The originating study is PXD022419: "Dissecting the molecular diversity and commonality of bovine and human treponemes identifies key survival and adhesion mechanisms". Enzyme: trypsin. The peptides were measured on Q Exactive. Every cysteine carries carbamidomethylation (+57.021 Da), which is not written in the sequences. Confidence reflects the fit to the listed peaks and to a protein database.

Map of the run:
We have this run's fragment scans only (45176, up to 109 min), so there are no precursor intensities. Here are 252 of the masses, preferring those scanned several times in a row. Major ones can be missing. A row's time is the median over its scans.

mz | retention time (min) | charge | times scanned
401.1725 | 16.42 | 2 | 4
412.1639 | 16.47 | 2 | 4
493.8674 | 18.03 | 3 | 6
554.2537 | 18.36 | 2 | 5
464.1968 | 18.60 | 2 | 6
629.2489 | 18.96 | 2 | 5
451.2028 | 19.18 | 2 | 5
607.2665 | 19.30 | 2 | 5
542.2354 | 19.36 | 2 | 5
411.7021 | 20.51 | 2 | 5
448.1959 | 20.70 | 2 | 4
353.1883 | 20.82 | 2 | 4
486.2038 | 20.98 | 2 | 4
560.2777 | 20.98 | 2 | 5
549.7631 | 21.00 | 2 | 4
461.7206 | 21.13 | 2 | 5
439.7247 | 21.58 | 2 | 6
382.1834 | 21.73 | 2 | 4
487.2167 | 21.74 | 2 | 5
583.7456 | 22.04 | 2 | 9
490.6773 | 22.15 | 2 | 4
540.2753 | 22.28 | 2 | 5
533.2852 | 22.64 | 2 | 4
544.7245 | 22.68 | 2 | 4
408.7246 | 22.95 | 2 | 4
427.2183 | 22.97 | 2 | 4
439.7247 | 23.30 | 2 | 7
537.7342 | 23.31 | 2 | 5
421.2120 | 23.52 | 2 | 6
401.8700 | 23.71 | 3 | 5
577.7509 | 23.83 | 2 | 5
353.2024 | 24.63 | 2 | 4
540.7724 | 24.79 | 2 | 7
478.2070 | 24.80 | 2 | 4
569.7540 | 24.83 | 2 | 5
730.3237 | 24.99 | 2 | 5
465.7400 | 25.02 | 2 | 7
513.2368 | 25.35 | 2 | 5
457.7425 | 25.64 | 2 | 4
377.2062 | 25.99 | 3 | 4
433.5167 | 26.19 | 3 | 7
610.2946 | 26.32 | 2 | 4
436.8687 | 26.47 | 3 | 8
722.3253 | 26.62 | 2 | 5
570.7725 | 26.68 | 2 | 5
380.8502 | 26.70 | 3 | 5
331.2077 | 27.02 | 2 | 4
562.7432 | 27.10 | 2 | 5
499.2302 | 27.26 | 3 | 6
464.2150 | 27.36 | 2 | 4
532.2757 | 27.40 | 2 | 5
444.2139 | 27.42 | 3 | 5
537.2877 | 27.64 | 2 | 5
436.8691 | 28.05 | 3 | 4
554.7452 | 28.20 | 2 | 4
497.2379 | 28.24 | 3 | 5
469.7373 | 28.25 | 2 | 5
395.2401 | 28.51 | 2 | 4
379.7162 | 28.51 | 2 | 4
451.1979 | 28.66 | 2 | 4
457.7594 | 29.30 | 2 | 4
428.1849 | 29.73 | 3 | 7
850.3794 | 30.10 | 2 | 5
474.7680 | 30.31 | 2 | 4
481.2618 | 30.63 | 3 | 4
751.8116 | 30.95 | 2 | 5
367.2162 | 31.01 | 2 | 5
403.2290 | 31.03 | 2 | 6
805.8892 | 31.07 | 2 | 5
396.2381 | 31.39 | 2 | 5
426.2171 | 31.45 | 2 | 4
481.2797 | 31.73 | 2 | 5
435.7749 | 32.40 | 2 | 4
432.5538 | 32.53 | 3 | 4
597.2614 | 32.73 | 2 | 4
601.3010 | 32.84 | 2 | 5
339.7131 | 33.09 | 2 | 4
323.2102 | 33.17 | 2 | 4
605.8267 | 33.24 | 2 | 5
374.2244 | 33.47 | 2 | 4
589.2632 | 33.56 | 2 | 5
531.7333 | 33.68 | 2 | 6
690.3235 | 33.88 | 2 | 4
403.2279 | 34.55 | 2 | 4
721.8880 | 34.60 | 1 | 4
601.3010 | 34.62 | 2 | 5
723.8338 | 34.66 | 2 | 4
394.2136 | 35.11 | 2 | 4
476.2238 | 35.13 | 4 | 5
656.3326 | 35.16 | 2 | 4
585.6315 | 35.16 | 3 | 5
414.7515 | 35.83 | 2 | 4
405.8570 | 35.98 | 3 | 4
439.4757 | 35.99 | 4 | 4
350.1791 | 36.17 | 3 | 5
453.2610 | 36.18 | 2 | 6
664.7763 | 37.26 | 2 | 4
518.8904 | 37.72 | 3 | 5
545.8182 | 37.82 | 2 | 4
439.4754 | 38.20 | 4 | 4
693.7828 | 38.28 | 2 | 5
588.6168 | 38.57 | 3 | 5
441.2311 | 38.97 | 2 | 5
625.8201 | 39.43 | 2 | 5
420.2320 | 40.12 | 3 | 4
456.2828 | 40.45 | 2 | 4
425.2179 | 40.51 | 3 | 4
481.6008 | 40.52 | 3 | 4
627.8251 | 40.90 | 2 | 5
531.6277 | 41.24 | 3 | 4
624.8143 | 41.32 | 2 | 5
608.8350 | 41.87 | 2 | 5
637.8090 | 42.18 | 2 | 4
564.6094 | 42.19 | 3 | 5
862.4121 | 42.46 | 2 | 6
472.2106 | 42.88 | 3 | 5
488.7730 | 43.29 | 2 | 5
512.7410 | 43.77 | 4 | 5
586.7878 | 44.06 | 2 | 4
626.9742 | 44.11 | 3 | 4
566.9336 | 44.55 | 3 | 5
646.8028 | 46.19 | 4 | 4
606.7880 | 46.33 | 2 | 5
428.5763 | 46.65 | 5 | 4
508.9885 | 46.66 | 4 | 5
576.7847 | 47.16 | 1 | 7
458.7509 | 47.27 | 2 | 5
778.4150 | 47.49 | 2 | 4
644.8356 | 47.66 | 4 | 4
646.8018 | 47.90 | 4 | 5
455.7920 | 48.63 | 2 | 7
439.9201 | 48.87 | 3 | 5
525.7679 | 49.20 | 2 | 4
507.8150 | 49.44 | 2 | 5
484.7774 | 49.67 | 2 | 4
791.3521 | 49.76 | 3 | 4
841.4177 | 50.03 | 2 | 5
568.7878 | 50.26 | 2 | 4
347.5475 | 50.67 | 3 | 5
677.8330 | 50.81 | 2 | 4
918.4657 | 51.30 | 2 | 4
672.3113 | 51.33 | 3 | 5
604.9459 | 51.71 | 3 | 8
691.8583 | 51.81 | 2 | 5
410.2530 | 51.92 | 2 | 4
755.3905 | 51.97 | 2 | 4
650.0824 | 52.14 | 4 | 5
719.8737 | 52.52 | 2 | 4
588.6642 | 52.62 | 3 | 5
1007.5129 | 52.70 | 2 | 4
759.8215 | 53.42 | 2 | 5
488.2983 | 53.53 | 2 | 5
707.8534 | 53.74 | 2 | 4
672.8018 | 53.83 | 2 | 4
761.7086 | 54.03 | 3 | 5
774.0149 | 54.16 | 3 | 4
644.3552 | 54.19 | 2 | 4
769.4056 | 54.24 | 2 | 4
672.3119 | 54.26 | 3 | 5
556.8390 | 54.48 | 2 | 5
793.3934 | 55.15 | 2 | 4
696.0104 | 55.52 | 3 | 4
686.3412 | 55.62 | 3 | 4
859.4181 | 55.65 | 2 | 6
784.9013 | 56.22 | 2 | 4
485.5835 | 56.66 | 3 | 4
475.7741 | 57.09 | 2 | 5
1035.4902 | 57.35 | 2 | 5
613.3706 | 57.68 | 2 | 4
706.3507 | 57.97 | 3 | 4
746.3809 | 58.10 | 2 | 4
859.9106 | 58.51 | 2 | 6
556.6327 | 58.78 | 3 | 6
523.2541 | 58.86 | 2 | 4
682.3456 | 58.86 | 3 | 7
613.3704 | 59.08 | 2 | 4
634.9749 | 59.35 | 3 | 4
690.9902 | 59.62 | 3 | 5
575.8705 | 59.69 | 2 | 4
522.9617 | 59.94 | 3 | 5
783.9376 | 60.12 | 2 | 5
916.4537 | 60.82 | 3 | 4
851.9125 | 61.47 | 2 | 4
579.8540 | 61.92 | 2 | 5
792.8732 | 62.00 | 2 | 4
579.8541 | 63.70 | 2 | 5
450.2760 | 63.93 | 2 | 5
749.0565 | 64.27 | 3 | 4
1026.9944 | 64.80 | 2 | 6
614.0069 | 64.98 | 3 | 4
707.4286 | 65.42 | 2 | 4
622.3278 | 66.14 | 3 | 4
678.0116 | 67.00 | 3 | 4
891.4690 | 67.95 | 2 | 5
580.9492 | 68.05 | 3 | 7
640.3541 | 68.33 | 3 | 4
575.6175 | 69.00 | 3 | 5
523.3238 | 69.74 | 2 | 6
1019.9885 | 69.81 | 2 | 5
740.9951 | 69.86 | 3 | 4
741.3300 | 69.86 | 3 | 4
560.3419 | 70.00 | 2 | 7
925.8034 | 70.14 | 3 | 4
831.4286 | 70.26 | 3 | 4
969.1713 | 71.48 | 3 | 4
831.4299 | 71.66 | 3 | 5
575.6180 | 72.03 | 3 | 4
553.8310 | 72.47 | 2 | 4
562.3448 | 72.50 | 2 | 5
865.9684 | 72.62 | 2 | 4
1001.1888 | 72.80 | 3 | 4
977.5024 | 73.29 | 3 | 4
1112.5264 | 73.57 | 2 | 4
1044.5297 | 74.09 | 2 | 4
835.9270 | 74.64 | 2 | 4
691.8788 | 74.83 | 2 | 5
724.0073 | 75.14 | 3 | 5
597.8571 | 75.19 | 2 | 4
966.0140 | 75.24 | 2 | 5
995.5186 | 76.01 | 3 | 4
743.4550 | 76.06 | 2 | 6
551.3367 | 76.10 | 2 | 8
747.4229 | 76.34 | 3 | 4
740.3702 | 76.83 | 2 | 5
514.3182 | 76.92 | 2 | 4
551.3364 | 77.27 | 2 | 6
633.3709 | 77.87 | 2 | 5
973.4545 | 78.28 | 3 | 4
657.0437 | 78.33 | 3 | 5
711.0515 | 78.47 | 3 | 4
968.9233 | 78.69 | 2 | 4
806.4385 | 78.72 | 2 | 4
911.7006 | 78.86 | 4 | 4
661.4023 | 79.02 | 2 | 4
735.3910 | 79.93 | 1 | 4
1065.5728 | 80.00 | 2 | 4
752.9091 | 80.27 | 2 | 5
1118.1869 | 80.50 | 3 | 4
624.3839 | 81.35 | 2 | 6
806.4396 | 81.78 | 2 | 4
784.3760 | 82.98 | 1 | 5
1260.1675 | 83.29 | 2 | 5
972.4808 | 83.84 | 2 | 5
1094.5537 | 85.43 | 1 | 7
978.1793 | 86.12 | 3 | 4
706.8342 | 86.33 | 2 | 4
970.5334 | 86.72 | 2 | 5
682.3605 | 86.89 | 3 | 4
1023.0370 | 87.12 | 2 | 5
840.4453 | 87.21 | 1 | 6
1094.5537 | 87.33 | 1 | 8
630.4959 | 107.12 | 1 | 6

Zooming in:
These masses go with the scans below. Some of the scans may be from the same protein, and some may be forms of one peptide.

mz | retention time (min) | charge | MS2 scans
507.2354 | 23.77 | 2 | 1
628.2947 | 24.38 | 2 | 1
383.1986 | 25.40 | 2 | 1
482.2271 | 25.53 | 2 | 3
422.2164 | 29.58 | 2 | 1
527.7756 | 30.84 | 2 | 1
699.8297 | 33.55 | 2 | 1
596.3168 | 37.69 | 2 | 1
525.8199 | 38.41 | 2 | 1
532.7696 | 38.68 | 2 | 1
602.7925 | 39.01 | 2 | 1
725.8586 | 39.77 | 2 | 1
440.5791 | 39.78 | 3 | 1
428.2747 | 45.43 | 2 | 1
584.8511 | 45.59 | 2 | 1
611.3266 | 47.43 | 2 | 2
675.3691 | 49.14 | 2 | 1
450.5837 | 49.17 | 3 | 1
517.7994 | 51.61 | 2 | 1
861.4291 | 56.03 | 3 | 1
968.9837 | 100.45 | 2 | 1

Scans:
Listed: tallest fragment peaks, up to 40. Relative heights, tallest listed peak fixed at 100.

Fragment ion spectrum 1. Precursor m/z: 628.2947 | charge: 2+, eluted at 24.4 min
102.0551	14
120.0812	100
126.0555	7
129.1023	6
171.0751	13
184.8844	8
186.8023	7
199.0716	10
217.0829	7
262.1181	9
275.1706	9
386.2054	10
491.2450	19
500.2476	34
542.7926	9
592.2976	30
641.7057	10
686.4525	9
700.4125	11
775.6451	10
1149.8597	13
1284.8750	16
ID: ESFNSVTSEQK
Probability correct: 90%
Alternatives: none found
Peak labels:
| m/z | ion |
|---|---|
| 102.0551 | a_1 |
| 120.0812 | immonium F |
| 129.1023 | y_1-18 |
| 199.0716 | b_2-18 |
| 217.0829 | b_2 |
| 262.1181 | internal FN |
| 275.1706 | y_2 |
| 386.2054 | y_3-18 |
| 491.2450 | y_4 |
| 592.2976 | y_5 |

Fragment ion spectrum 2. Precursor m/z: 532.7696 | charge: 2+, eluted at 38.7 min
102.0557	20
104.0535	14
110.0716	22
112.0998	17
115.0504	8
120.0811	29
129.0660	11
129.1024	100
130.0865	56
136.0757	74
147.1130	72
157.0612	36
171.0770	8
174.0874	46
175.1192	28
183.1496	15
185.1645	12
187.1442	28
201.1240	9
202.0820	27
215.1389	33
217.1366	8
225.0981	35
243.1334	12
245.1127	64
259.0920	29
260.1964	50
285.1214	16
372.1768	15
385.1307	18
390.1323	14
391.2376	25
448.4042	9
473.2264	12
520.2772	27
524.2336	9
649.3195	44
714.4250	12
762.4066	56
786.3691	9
ID: NSTLEEMIK
Probability correct: 99%
Alternatives: none found
Peak labels:
| m/z | ion |
|---|---|
| 102.0557 | immonium E |
| 104.0535 | immonium M |
| 129.1024 | y_1-18 |
| 130.0865 | y_1-17 |
| 147.1130 | y_1 |
| 174.0874 | a_2 |
| 202.0820 | b_2 |
| 260.1964 | y_2 |
| 285.1214 | b_3-18 |
| 372.1768 | internal LEE |
| 390.1323 | internal EEM |
| 391.2376 | y_3 |
| 473.2264 | internal TLEE |
| 520.2772 | y_4 |
| 649.3195 | y_5 |
| 762.4066 | y_6 |

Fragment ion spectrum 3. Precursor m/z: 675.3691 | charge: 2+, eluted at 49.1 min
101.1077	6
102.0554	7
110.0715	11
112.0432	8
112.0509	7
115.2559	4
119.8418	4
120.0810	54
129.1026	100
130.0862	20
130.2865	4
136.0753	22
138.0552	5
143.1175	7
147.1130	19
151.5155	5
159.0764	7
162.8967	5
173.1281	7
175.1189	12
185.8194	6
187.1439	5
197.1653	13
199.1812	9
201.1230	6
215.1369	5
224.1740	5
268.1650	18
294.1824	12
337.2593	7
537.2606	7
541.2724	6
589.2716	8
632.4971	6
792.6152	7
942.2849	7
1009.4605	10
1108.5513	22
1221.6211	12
ID: KLIEELSNEFK
Probability correct: 99%
Alternatives: none found
Peak labels:
| m/z | ion |
|---|---|
| 101.1077 | a_1 |
| 102.0554 | immonium E |
| 120.0810 | immonium F |
| 129.1026 | y_1-18 |
| 130.0862 | y_1-17 |
| 147.1130 | y_1 |
| 224.1740 | b_2-18 |
| 294.1824 | y_2 |
| 337.2593 | b_3-18 |
| 537.2606 | y_4 |
| 1108.5513 | y_9 |
| 1221.6211 | y_10 |

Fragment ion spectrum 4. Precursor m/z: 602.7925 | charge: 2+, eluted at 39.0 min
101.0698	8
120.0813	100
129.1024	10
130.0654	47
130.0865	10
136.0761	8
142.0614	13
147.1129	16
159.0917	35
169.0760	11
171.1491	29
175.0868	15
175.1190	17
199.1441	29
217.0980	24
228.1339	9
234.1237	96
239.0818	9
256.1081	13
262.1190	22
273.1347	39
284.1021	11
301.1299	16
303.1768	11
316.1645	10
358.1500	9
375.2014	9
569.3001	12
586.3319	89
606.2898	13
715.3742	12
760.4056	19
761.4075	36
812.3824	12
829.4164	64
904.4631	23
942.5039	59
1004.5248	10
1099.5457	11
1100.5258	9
ID: NWGIQCAVEK
Probability correct: 90%
Alternatives: none found
Peak labels:
| m/z | ion |
|---|---|
| 101.0698 | immonium Q |
| 129.1024 | y_1-18 |
| 130.0865 | y_1-17 |
| 147.1129 | y_1 |
| 159.0917 | immonium W |
| 273.1347 | a_2 |
| 284.1021 | b_2-17 |
| 301.1299 | b_2 |
| 358.1500 | b_3 |
| 606.2898 | y_5 |
| 829.4164 | y_7-18 |
| 904.4631 | y_8 |
Probably co-isolated: NFLNEPINSR/2 at m/z 602.31, with y_1 175.1190, b_2 262.1190, b_3 375.2014, y_5 586.3319, y_6 715.3742, y_8 942.5039

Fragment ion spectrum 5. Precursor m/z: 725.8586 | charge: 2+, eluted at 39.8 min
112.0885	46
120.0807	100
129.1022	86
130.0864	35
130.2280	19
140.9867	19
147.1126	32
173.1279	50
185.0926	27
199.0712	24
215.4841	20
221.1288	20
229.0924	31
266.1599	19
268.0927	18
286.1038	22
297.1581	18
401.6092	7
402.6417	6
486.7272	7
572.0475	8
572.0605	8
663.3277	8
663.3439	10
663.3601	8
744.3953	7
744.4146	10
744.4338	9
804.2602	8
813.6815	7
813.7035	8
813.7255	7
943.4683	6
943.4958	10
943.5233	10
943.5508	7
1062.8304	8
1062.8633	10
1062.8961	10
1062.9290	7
ID: no reliable match

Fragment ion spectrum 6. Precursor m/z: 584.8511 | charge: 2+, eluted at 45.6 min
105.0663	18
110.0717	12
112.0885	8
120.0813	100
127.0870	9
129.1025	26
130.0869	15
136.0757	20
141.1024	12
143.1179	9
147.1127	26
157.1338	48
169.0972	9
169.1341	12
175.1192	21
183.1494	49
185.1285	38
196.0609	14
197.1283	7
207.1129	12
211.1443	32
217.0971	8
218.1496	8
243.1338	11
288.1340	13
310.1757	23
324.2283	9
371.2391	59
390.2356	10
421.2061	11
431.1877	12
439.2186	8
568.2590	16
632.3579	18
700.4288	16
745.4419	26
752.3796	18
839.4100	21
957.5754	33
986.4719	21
ID: NVPIILETAAK
Probability correct: 90%
Alternatives: none found
Peak labels:
| m/z | ion |
|---|---|
| 129.1025 | y_1-18 |
| 130.0869 | y_1-17 |
| 147.1127 | y_1 |
| 218.1496 | y_2 |
| 390.2356 | y_4 |
| 632.3579 | y_6 |
| 745.4419 | y_7 |
Probably co-isolated: IAFSAIEEYK/2 at m/z 585.81, with b_2 185.1285, y_2 310.1757, y_3 439.2186, y_4 568.2590, y_6 752.3796, y_7 839.4100

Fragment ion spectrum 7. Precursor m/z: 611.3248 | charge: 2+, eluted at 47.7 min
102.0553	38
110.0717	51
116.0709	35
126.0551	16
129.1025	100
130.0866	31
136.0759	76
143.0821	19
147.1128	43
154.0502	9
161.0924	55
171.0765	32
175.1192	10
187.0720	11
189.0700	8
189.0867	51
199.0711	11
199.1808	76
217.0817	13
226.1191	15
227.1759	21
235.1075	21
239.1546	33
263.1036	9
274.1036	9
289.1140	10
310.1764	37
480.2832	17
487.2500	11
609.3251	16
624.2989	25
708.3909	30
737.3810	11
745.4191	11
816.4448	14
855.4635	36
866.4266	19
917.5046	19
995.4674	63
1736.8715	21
ID: LIEELSNEFK
Probability correct: 99%
Alternatives: none found
Peak labels:
| m/z | ion |
|---|---|
| 102.0553 | immonium E |
| 129.1025 | y_1-18 |
| 130.0866 | y_1-17 |
| 147.1128 | y_1 |
| 199.1808 | a_2 |
| 227.1759 | b_2 |
| 624.2989 | y_5 |
| 737.3810 | y_6 |
| 866.4266 | y_7 |
| 995.4674 | y_8 |

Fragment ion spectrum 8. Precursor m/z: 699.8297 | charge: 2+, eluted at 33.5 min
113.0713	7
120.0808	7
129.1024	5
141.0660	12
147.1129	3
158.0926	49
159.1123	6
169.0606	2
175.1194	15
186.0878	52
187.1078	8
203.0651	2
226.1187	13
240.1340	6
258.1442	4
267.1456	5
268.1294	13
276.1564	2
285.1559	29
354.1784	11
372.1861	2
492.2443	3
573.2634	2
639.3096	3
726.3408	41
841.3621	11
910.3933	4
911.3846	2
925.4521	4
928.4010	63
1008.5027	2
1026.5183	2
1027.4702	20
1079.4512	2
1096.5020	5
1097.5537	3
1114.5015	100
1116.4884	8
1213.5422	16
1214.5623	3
ID: NAVSVSDSFSTER
Probability correct: 99%
Alternatives: none found
Peak labels:
| m/z | ion |
|---|---|
| 120.0808 | immonium F |
| 158.0926 | a_2 |
| 159.1123 | internal VS-28 |
| 169.0606 | b_2-17 |
| 175.1194 | y_1 |
| 186.0878 | b_2 |
| 187.1078 | internal VS |
| 203.0651 | internal SD |
| 240.1340 | internal AVS-18 |
| 258.1442 | internal AVS |
| 267.1456 | b_3-18 |
| 268.1294 | b_3-17 |
| 285.1559 | b_3 |
| 354.1784 | b_4-18 |
| 372.1861 | b_4 |
| 492.2443 | y_4 |
| 639.3096 | y_5 |
| 726.3408 | y_6 |
| 841.3621 | y_7 |
| 910.3933 | y_8-18 |
| 928.4010 | y_8 |
| 1027.4702 | y_9 |
| 1096.5020 | y_10-18 |
| 1114.5015 | y_10 |

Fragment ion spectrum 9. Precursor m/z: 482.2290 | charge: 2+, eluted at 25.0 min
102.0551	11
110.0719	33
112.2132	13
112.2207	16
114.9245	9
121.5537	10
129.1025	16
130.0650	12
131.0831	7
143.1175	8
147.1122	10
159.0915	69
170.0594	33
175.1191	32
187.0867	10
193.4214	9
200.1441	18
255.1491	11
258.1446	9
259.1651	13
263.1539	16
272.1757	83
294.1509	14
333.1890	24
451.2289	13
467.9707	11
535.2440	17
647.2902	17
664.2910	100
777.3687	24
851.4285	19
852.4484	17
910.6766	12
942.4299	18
ID: WIESDSAR
Probability correct: 85%
Alternatives: none found
Peak labels:
| m/z | ion |
|---|---|
| 102.0551 | immonium E |
| 159.0915 | immonium W |
| 175.1191 | y_1 |
| 272.1757 | a_2 |
| 333.1890 | y_3 |
| 535.2440 | y_5 |
| 664.2910 | y_6 |
| 777.3687 | y_7 |

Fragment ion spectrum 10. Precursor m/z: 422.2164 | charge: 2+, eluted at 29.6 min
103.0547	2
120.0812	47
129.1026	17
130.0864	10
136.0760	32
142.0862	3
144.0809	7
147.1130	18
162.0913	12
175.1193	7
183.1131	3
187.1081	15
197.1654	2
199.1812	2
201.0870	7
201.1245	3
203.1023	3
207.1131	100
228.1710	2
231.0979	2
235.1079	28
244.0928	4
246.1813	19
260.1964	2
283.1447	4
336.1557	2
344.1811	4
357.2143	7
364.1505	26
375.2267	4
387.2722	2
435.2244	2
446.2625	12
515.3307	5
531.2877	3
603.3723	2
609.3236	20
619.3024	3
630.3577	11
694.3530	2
ID: SFYAEVK
Probability correct: 90%
Alternatives: none found
Peak labels:
| m/z | ion |
|---|---|
| 120.0812 | immonium F |
| 129.1026 | y_1-18 |
| 130.0864 | y_1-17 |
| 136.0760 | immonium Y |
| 147.1130 | y_1 |
| 201.0870 | internal AE |
| 207.1131 | a_2 |
| 228.1710 | y_2-18 |
| 235.1079 | b_2 |
| 246.1813 | y_2 |
| 357.2143 | y_3-18 |
| 364.1505 | internal YAE |
| 375.2267 | y_3 |
| 446.2625 | y_4 |
| 609.3236 | y_5 |

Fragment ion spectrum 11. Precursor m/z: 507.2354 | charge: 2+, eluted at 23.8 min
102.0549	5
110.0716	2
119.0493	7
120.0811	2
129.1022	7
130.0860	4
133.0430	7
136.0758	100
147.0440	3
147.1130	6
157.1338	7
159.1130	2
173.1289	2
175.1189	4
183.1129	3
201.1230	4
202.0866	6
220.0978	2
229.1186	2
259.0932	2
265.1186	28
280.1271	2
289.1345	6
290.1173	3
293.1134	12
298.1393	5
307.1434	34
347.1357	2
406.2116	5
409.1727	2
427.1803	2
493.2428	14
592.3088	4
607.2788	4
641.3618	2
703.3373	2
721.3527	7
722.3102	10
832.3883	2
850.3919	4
ID: YEEVSVCK
Probability correct: 99%
Alternatives: none found
Peak labels:
| m/z | ion |
|---|---|
| 102.0549 | immonium E |
| 129.1022 | y_1-18 |
| 130.0860 | y_1-17 |
| 133.0430 | immonium C(cam) |
| 136.0758 | immonium Y |
| 147.1130 | y_1 |
| 201.1230 | internal EV-28 |
| 229.1186 | internal EV |
| 259.0932 | internal EE |
| 265.1186 | a_2 |
| 289.1345 | y_2-18 |
| 290.1173 | y_2-17 |
| 293.1134 | b_2 |
| 307.1434 | y_2 |
| 347.1357 | internal SVC |
| 406.2116 | y_3 |
| 493.2428 | y_4 |
| 592.3088 | y_5 |
| 703.3373 | y_6-18 |
| 721.3527 | y_6 |
| 832.3883 | y_7-18 |
| 850.3919 | y_7 |

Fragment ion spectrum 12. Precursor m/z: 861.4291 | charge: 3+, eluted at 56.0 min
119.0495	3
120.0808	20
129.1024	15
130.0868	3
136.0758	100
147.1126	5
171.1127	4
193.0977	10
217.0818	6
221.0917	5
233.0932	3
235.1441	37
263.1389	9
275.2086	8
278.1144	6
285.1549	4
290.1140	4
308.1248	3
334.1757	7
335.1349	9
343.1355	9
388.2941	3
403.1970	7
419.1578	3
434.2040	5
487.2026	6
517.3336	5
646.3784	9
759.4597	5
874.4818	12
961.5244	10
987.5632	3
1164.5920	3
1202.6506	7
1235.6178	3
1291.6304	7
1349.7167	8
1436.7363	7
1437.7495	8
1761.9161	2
ID: VYNGIGYSEYSFNTLDIEEIKK
Probability correct: 99%
Alternatives: none found
Peak labels:
| m/z | ion |
|---|---|
| 120.0808 | immonium F |
| 129.1024 | y_1-18 |
| 130.0868 | y_1-17 |
| 136.0758 | immonium Y |
| 147.1126 | y_1 |
| 171.1127 | internal GI |
| 193.0977 | internal GY-28 |
| 217.0818 | internal SE |
| 221.0917 | internal GY |
| 235.1441 | a_2 |
| 263.1389 | b_2 |
| 275.2086 | y_2 |
| 278.1144 | internal YN |
| 285.1549 | internal NGI |
| 290.1140 | internal GYS-18 |
| 308.1248 | internal GYS |
| 334.1757 | internal IGY |
| 335.1349 | internal YNG |
| 388.2941 | y_3 |
| 434.2040 | b_4 |
| 487.2026 | internal DIEE |
| 517.3336 | y_4 |
| 646.3784 | y_5 |
| 759.4597 | y_6 |
| 874.4818 | y_7 |
| 987.5632 | y_8 |
| 1202.6506 | y_10 |
| 1291.6304 | p^2+ |
| 1349.7167 | y_11 |
| 1436.7363 | y_12 |
| 1437.7495 | y_12 isotope |

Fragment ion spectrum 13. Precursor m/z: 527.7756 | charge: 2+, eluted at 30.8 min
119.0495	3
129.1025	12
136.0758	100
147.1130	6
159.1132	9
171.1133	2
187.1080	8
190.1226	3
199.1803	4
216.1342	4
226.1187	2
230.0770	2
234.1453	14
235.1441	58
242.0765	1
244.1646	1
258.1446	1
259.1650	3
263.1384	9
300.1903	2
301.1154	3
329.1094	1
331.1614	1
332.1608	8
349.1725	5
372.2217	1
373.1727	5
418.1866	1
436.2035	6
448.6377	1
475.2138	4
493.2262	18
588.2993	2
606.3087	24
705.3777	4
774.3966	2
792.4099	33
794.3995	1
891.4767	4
ID: YVSVLGSDSK
Probability correct: 99%
Alternatives: none found
Peak labels:
| m/z | ion |
|---|---|
| 129.1025 | y_1-18 |
| 136.0758 | immonium Y |
| 147.1130 | y_1 |
| 159.1132 | internal VS-28 |
| 171.1133 | internal LG |
| 187.1080 | internal VS |
| 216.1342 | y_2-18 |
| 234.1453 | y_2 |
| 235.1441 | a_2 |
| 258.1446 | internal LGS |
| 263.1384 | b_2 |
| 300.1903 | internal SVL |
| 331.1614 | y_3-18 |
| 332.1608 | b_3-18 |
| 349.1725 | y_3 |
| 373.1727 | internal LGSD |
| 436.2035 | y_4 |
| 475.2138 | y_5-18 |
| 493.2262 | y_5 |
| 588.2993 | y_6-18 |
| 606.3087 | y_6 |
| 705.3777 | y_7 |
| 774.3966 | y_8-18 |
| 792.4099 | y_8 |
| 891.4767 | y_9 |

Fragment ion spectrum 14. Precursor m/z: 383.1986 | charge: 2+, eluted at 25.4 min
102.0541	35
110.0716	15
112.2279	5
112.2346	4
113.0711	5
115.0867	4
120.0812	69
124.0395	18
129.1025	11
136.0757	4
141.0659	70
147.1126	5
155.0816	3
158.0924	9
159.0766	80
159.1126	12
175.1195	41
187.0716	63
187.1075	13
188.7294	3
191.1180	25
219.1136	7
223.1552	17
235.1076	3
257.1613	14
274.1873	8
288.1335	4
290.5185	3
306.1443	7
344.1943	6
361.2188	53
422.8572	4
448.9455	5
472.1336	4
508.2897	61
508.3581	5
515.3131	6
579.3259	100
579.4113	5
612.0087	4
ID: GEAFSVR
Probability correct: 99%
Alternatives: none found
Peak labels:
| m/z | ion |
|---|---|
| 102.0541 | immonium E |
| 120.0812 | immonium F |
| 158.0924 | y_1-17 |
| 159.0766 | a_2 |
| 159.1126 | internal SV-28 |
| 175.1195 | y_1 |
| 187.0716 | b_2 |
| 187.1075 | internal SV |
| 191.1180 | internal AF-28 |
| 219.1136 | internal AF |
| 235.1076 | internal FS |
| 257.1613 | y_2-17 |
| 274.1873 | y_2 |
| 288.1335 | internal AFS-18 |
| 306.1443 | internal AFS |
| 344.1943 | y_3-17 |
| 361.2188 | y_3 |
| 508.2897 | y_4 |
| 579.3259 | y_5 |

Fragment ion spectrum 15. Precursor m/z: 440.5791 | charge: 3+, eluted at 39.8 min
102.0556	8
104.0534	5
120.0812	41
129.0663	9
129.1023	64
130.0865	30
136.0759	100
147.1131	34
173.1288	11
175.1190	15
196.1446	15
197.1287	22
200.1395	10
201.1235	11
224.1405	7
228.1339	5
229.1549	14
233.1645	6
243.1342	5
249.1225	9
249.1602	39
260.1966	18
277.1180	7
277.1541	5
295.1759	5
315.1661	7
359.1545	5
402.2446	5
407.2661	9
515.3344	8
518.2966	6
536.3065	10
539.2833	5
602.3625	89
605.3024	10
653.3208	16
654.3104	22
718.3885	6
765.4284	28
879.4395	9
ID: QIAKDDIEFLK
Probability correct: 99%
Alternatives: none found
Peak labels:
| m/z | ion |
|---|---|
| 102.0556 | immonium E |
| 120.0812 | immonium F |
| 129.1023 | y_1-18 |
| 130.0865 | y_1-17 |
| 147.1131 | y_1 |
| 224.1405 | b_2-18 |
| 260.1966 | y_2 |
| 295.1759 | b_3-18 |
| 315.1661 | internal AKD |
| 359.1545 | internal KDD |
| 407.2661 | y_3 |
| 518.2966 | y_4-18 |
| 536.3065 | y_4 |
| 539.2833 | b_5-17 |
| 653.3208 | b_6-18 |
| 654.3104 | b_6-17 |
| 879.4395 | y_7 |

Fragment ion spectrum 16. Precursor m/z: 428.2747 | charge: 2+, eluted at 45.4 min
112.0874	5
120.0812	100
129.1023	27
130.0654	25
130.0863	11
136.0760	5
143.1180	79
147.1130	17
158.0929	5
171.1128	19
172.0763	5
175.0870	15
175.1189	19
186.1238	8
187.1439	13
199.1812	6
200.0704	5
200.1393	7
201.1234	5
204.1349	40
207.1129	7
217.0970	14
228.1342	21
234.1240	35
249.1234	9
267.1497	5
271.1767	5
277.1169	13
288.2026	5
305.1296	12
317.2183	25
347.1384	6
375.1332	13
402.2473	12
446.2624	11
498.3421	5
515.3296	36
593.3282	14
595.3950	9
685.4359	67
ID: GLGIINIR
Probability correct: 99%
Alternatives: none found
Peak labels:
| m/z | ion |
|---|---|
| 112.0874 | immonium R-17 |
| 143.1180 | a_2 |
| 158.0929 | y_1-17 |
| 171.1128 | b_2 |
| 175.1189 | y_1 |
| 200.1393 | a_3 |
| 228.1342 | b_3 |
| 271.1767 | y_2-17 |
| 288.2026 | y_2 |
| 402.2473 | y_3 |
| 515.3296 | y_4 |
| 685.4359 | y_6 |

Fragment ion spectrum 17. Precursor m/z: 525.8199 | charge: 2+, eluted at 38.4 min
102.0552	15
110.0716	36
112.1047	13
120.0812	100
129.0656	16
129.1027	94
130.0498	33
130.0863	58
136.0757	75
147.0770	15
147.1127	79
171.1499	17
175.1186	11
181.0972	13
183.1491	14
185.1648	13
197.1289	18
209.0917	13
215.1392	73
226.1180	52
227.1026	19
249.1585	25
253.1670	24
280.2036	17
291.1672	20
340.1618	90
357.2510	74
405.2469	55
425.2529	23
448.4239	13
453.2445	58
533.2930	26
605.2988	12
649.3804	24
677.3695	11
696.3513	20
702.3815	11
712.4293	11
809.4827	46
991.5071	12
ID: AGIPQNIPLK
Probability correct: 99%
Alternatives: none found
Peak labels:
| m/z | ion |
|---|---|
| 129.0656 | b_2 |
| 129.1027 | y_1-18 |
| 130.0863 | y_1-17 |
| 147.1127 | y_1 |
| 340.1618 | internal PQN |
| 357.2510 | y_3 |
| 405.2469 | y_7^2+ |
| 453.2445 | internal IPQN |
| 677.3695 | b_7-17 |
| 712.4293 | y_6 |
| 809.4827 | y_7 |

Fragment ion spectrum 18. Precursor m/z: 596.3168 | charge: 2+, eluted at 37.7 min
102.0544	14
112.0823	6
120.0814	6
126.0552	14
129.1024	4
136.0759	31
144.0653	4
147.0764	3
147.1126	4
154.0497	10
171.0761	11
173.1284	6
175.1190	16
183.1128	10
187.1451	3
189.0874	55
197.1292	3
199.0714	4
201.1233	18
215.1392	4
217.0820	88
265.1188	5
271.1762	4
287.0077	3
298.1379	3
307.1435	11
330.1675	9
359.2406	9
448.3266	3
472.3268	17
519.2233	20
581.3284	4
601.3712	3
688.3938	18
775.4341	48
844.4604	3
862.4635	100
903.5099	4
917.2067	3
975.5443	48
ID: SELSSSELALR
Probability correct: 99%
Alternatives: none found
Peak labels:
| m/z | ion |
|---|---|
| 102.0544 | immonium E |
| 173.1284 | internal LS-28 |
| 175.1190 | y_1 |
| 183.1128 | internal LS-18 |
| 189.0874 | a_2 |
| 199.0714 | b_2-18 |
| 201.1233 | internal LS |
| 217.0820 | b_2 |
| 271.1762 | y_2-17 |
| 330.1675 | b_3 |
| 359.2406 | y_3 |
| 472.3268 | y_4 |
| 601.3712 | y_5 |
| 688.3938 | y_6 |
| 775.4341 | y_7 |
| 844.4604 | y_8-18 |
| 862.4635 | y_8 |
| 975.5443 | y_9 |

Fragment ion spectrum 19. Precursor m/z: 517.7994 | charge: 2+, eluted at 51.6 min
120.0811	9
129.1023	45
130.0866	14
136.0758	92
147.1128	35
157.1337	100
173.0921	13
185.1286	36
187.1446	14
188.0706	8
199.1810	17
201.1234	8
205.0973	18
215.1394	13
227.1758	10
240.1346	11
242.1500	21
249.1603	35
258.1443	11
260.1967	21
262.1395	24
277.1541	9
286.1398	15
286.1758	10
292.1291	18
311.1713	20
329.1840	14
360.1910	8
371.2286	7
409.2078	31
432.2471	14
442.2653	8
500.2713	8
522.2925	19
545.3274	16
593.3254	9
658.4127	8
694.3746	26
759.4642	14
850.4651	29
ID: LQTVFADIK
Probability correct: 80%
Alternatives: LAGEGLSFLK, 5%
The evidence is split between these peptides.
Peak labels for the first candidate:
| m/z | ion |
|---|---|
| 120.0811 | immonium F |
| 129.1023 | y_1-18 |
| 130.0866 | y_1-17 |
| 147.1128 | y_1 |
| 242.1500 | b_2 |
| 260.1967 | y_2 |
| 442.2653 | b_4 |
| 593.3254 | y_5 |

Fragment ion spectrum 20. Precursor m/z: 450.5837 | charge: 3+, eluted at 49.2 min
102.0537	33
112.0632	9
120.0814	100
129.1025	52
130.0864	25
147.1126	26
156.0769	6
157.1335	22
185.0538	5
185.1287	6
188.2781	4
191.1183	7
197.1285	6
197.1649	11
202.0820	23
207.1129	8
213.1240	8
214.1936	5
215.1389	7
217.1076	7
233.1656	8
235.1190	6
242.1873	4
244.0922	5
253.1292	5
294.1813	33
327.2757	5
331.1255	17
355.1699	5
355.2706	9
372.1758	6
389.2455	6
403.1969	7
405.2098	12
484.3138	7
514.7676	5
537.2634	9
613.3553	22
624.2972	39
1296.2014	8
The same neutral mass as scan 3, in a different charge state and at about the same time. Shared peaks include that scan's y_1, y_2 and y_4.
ID: KLIEELSNEFK
Probability correct: 99%
Alternatives: none found
Peak labels:
| m/z | ion |
|---|---|
| 102.0537 | immonium E |
| 120.0814 | immonium F |
| 129.1025 | y_1-18 |
| 130.0864 | y_1-17 |
| 147.1126 | y_1 |
| 202.0820 | internal SN |
| 214.1936 | a_2 |
| 242.1873 | b_2 |
| 244.0922 | internal NE |
| 294.1813 | y_2 |
| 327.2757 | a_3 |
| 331.1255 | internal SNE |
| 355.2706 | b_3 |
| 372.1758 | internal IEE |
| 405.2098 | y_3-18 |
| 484.3138 | b_4 |
| 537.2634 | y_4 |
| 613.3553 | b_5 |
| 624.2972 | y_5 |

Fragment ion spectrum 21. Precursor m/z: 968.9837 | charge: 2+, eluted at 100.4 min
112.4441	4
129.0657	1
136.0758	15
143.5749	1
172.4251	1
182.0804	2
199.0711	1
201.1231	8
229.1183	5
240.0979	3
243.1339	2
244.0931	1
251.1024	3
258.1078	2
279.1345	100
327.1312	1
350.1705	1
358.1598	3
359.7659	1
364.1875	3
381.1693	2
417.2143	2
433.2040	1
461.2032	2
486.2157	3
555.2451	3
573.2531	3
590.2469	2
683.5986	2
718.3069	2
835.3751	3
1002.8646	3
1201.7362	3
ID: DLEQSYVYAISYLIPY
Probability correct: 90%
Alternatives: none found
Peak labels:
| m/z | ion |
|---|---|
| 136.0758 | immonium Y |
| 182.0804 | y_1 |
| 201.1231 | a_2 |
| 229.1183 | b_2 |
| 240.0979 | internal EQ-18 |
| 243.1339 | internal LE |
| 251.1024 | internal SY |
| 258.1078 | internal EQ |
| 279.1345 | y_2 |
| 350.1705 | internal SYV |
| 358.1598 | b_3 |
| 364.1875 | internal ISY |
| 486.2157 | b_4 |
| 555.2451 | b_5-18 |
| 573.2531 | b_5 |
| 718.3069 | b_6-18 |
| 835.3751 | b_7 |

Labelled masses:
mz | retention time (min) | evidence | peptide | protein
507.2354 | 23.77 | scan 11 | YEEVSVCK | Modulator of DNA gyrase (S6A4J1)
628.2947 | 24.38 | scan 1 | ESFNSVTSEQK | Modulator of DNA gyrase (S6A4J1)
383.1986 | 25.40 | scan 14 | GEAFSVR | Modulator of DNA gyrase (S6A4J1)
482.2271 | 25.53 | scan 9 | WIESDSAR | hprK
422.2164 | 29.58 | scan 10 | SFYAEVK | Modulator of DNA gyrase (S6A4J1)
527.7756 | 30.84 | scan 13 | YVSVLGSDSK | Modulator of DNA gyrase (S6A4J1)
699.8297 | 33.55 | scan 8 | NAVSVSDSFSTER | Modulator of DNA gyrase (S6A4J1)
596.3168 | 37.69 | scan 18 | SELSSSELALR | hprK
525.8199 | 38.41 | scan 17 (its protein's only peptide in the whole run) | AGIPQNIPLK | phosphoserine phosphatase (S5ZW00) (rests on one peptide)
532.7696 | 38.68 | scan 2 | NSTLEEMIK | Modulator of DNA gyrase (S6A4J1)
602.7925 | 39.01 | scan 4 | NWGIQCAVEK | Modulator of DNA gyrase (S6A4J1)
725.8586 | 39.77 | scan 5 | no label | -
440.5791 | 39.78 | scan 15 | QIAKDDIEFLK | Modulator of DNA gyrase (S6A4J1)
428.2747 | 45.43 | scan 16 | GLGIINIR | hprK
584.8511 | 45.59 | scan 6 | NVPIILETAAK | hprK
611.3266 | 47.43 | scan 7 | LIEELSNEFK | Modulator of DNA gyrase (S6A4J1)
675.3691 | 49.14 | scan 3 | KLIEELSNEFK | Modulator of DNA gyrase (S6A4J1)
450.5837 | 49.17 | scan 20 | KLIEELSNEFK | Modulator of DNA gyrase (S6A4J1)
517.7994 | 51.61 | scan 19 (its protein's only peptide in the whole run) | LQTVFADIK (uncertain) | tRNA threonylcarbamoyladenosine biosynthesis protein TsaB (A0A1H9IBC3), if the peptide is right (rests on one peptide)
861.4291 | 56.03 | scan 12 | VYNGIGYSEYSFNTLDIEEIKK | Modulator of DNA gyrase (S6A4J1)
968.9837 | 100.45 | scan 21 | DLEQSYVYAISYLIPY | Modulator of DNA gyrase (S6A4J1)

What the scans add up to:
- Scans 1, 2, 3, 4, 7, 8, 10, 11, 12, 13, 14, 15, 20 and 21: 13 peptides of Modulator of DNA gyrase (TPE_2007, S6A4J1, Treponema pedis). These scans cover residues 14-41, 43-55, 61-82, 86-96, 116-133, 158-165, 173-188, 363-371 and 391-400 of its 471 residues.
- Scans 6, 9, 16 and 18: 4 peptides of HPr kinase/phosphorylase (hprK, S6A2R6, Treponema pedis). These scans cover residues 121-131, 215-222, 280-290 and 312-319 of its 329 residues.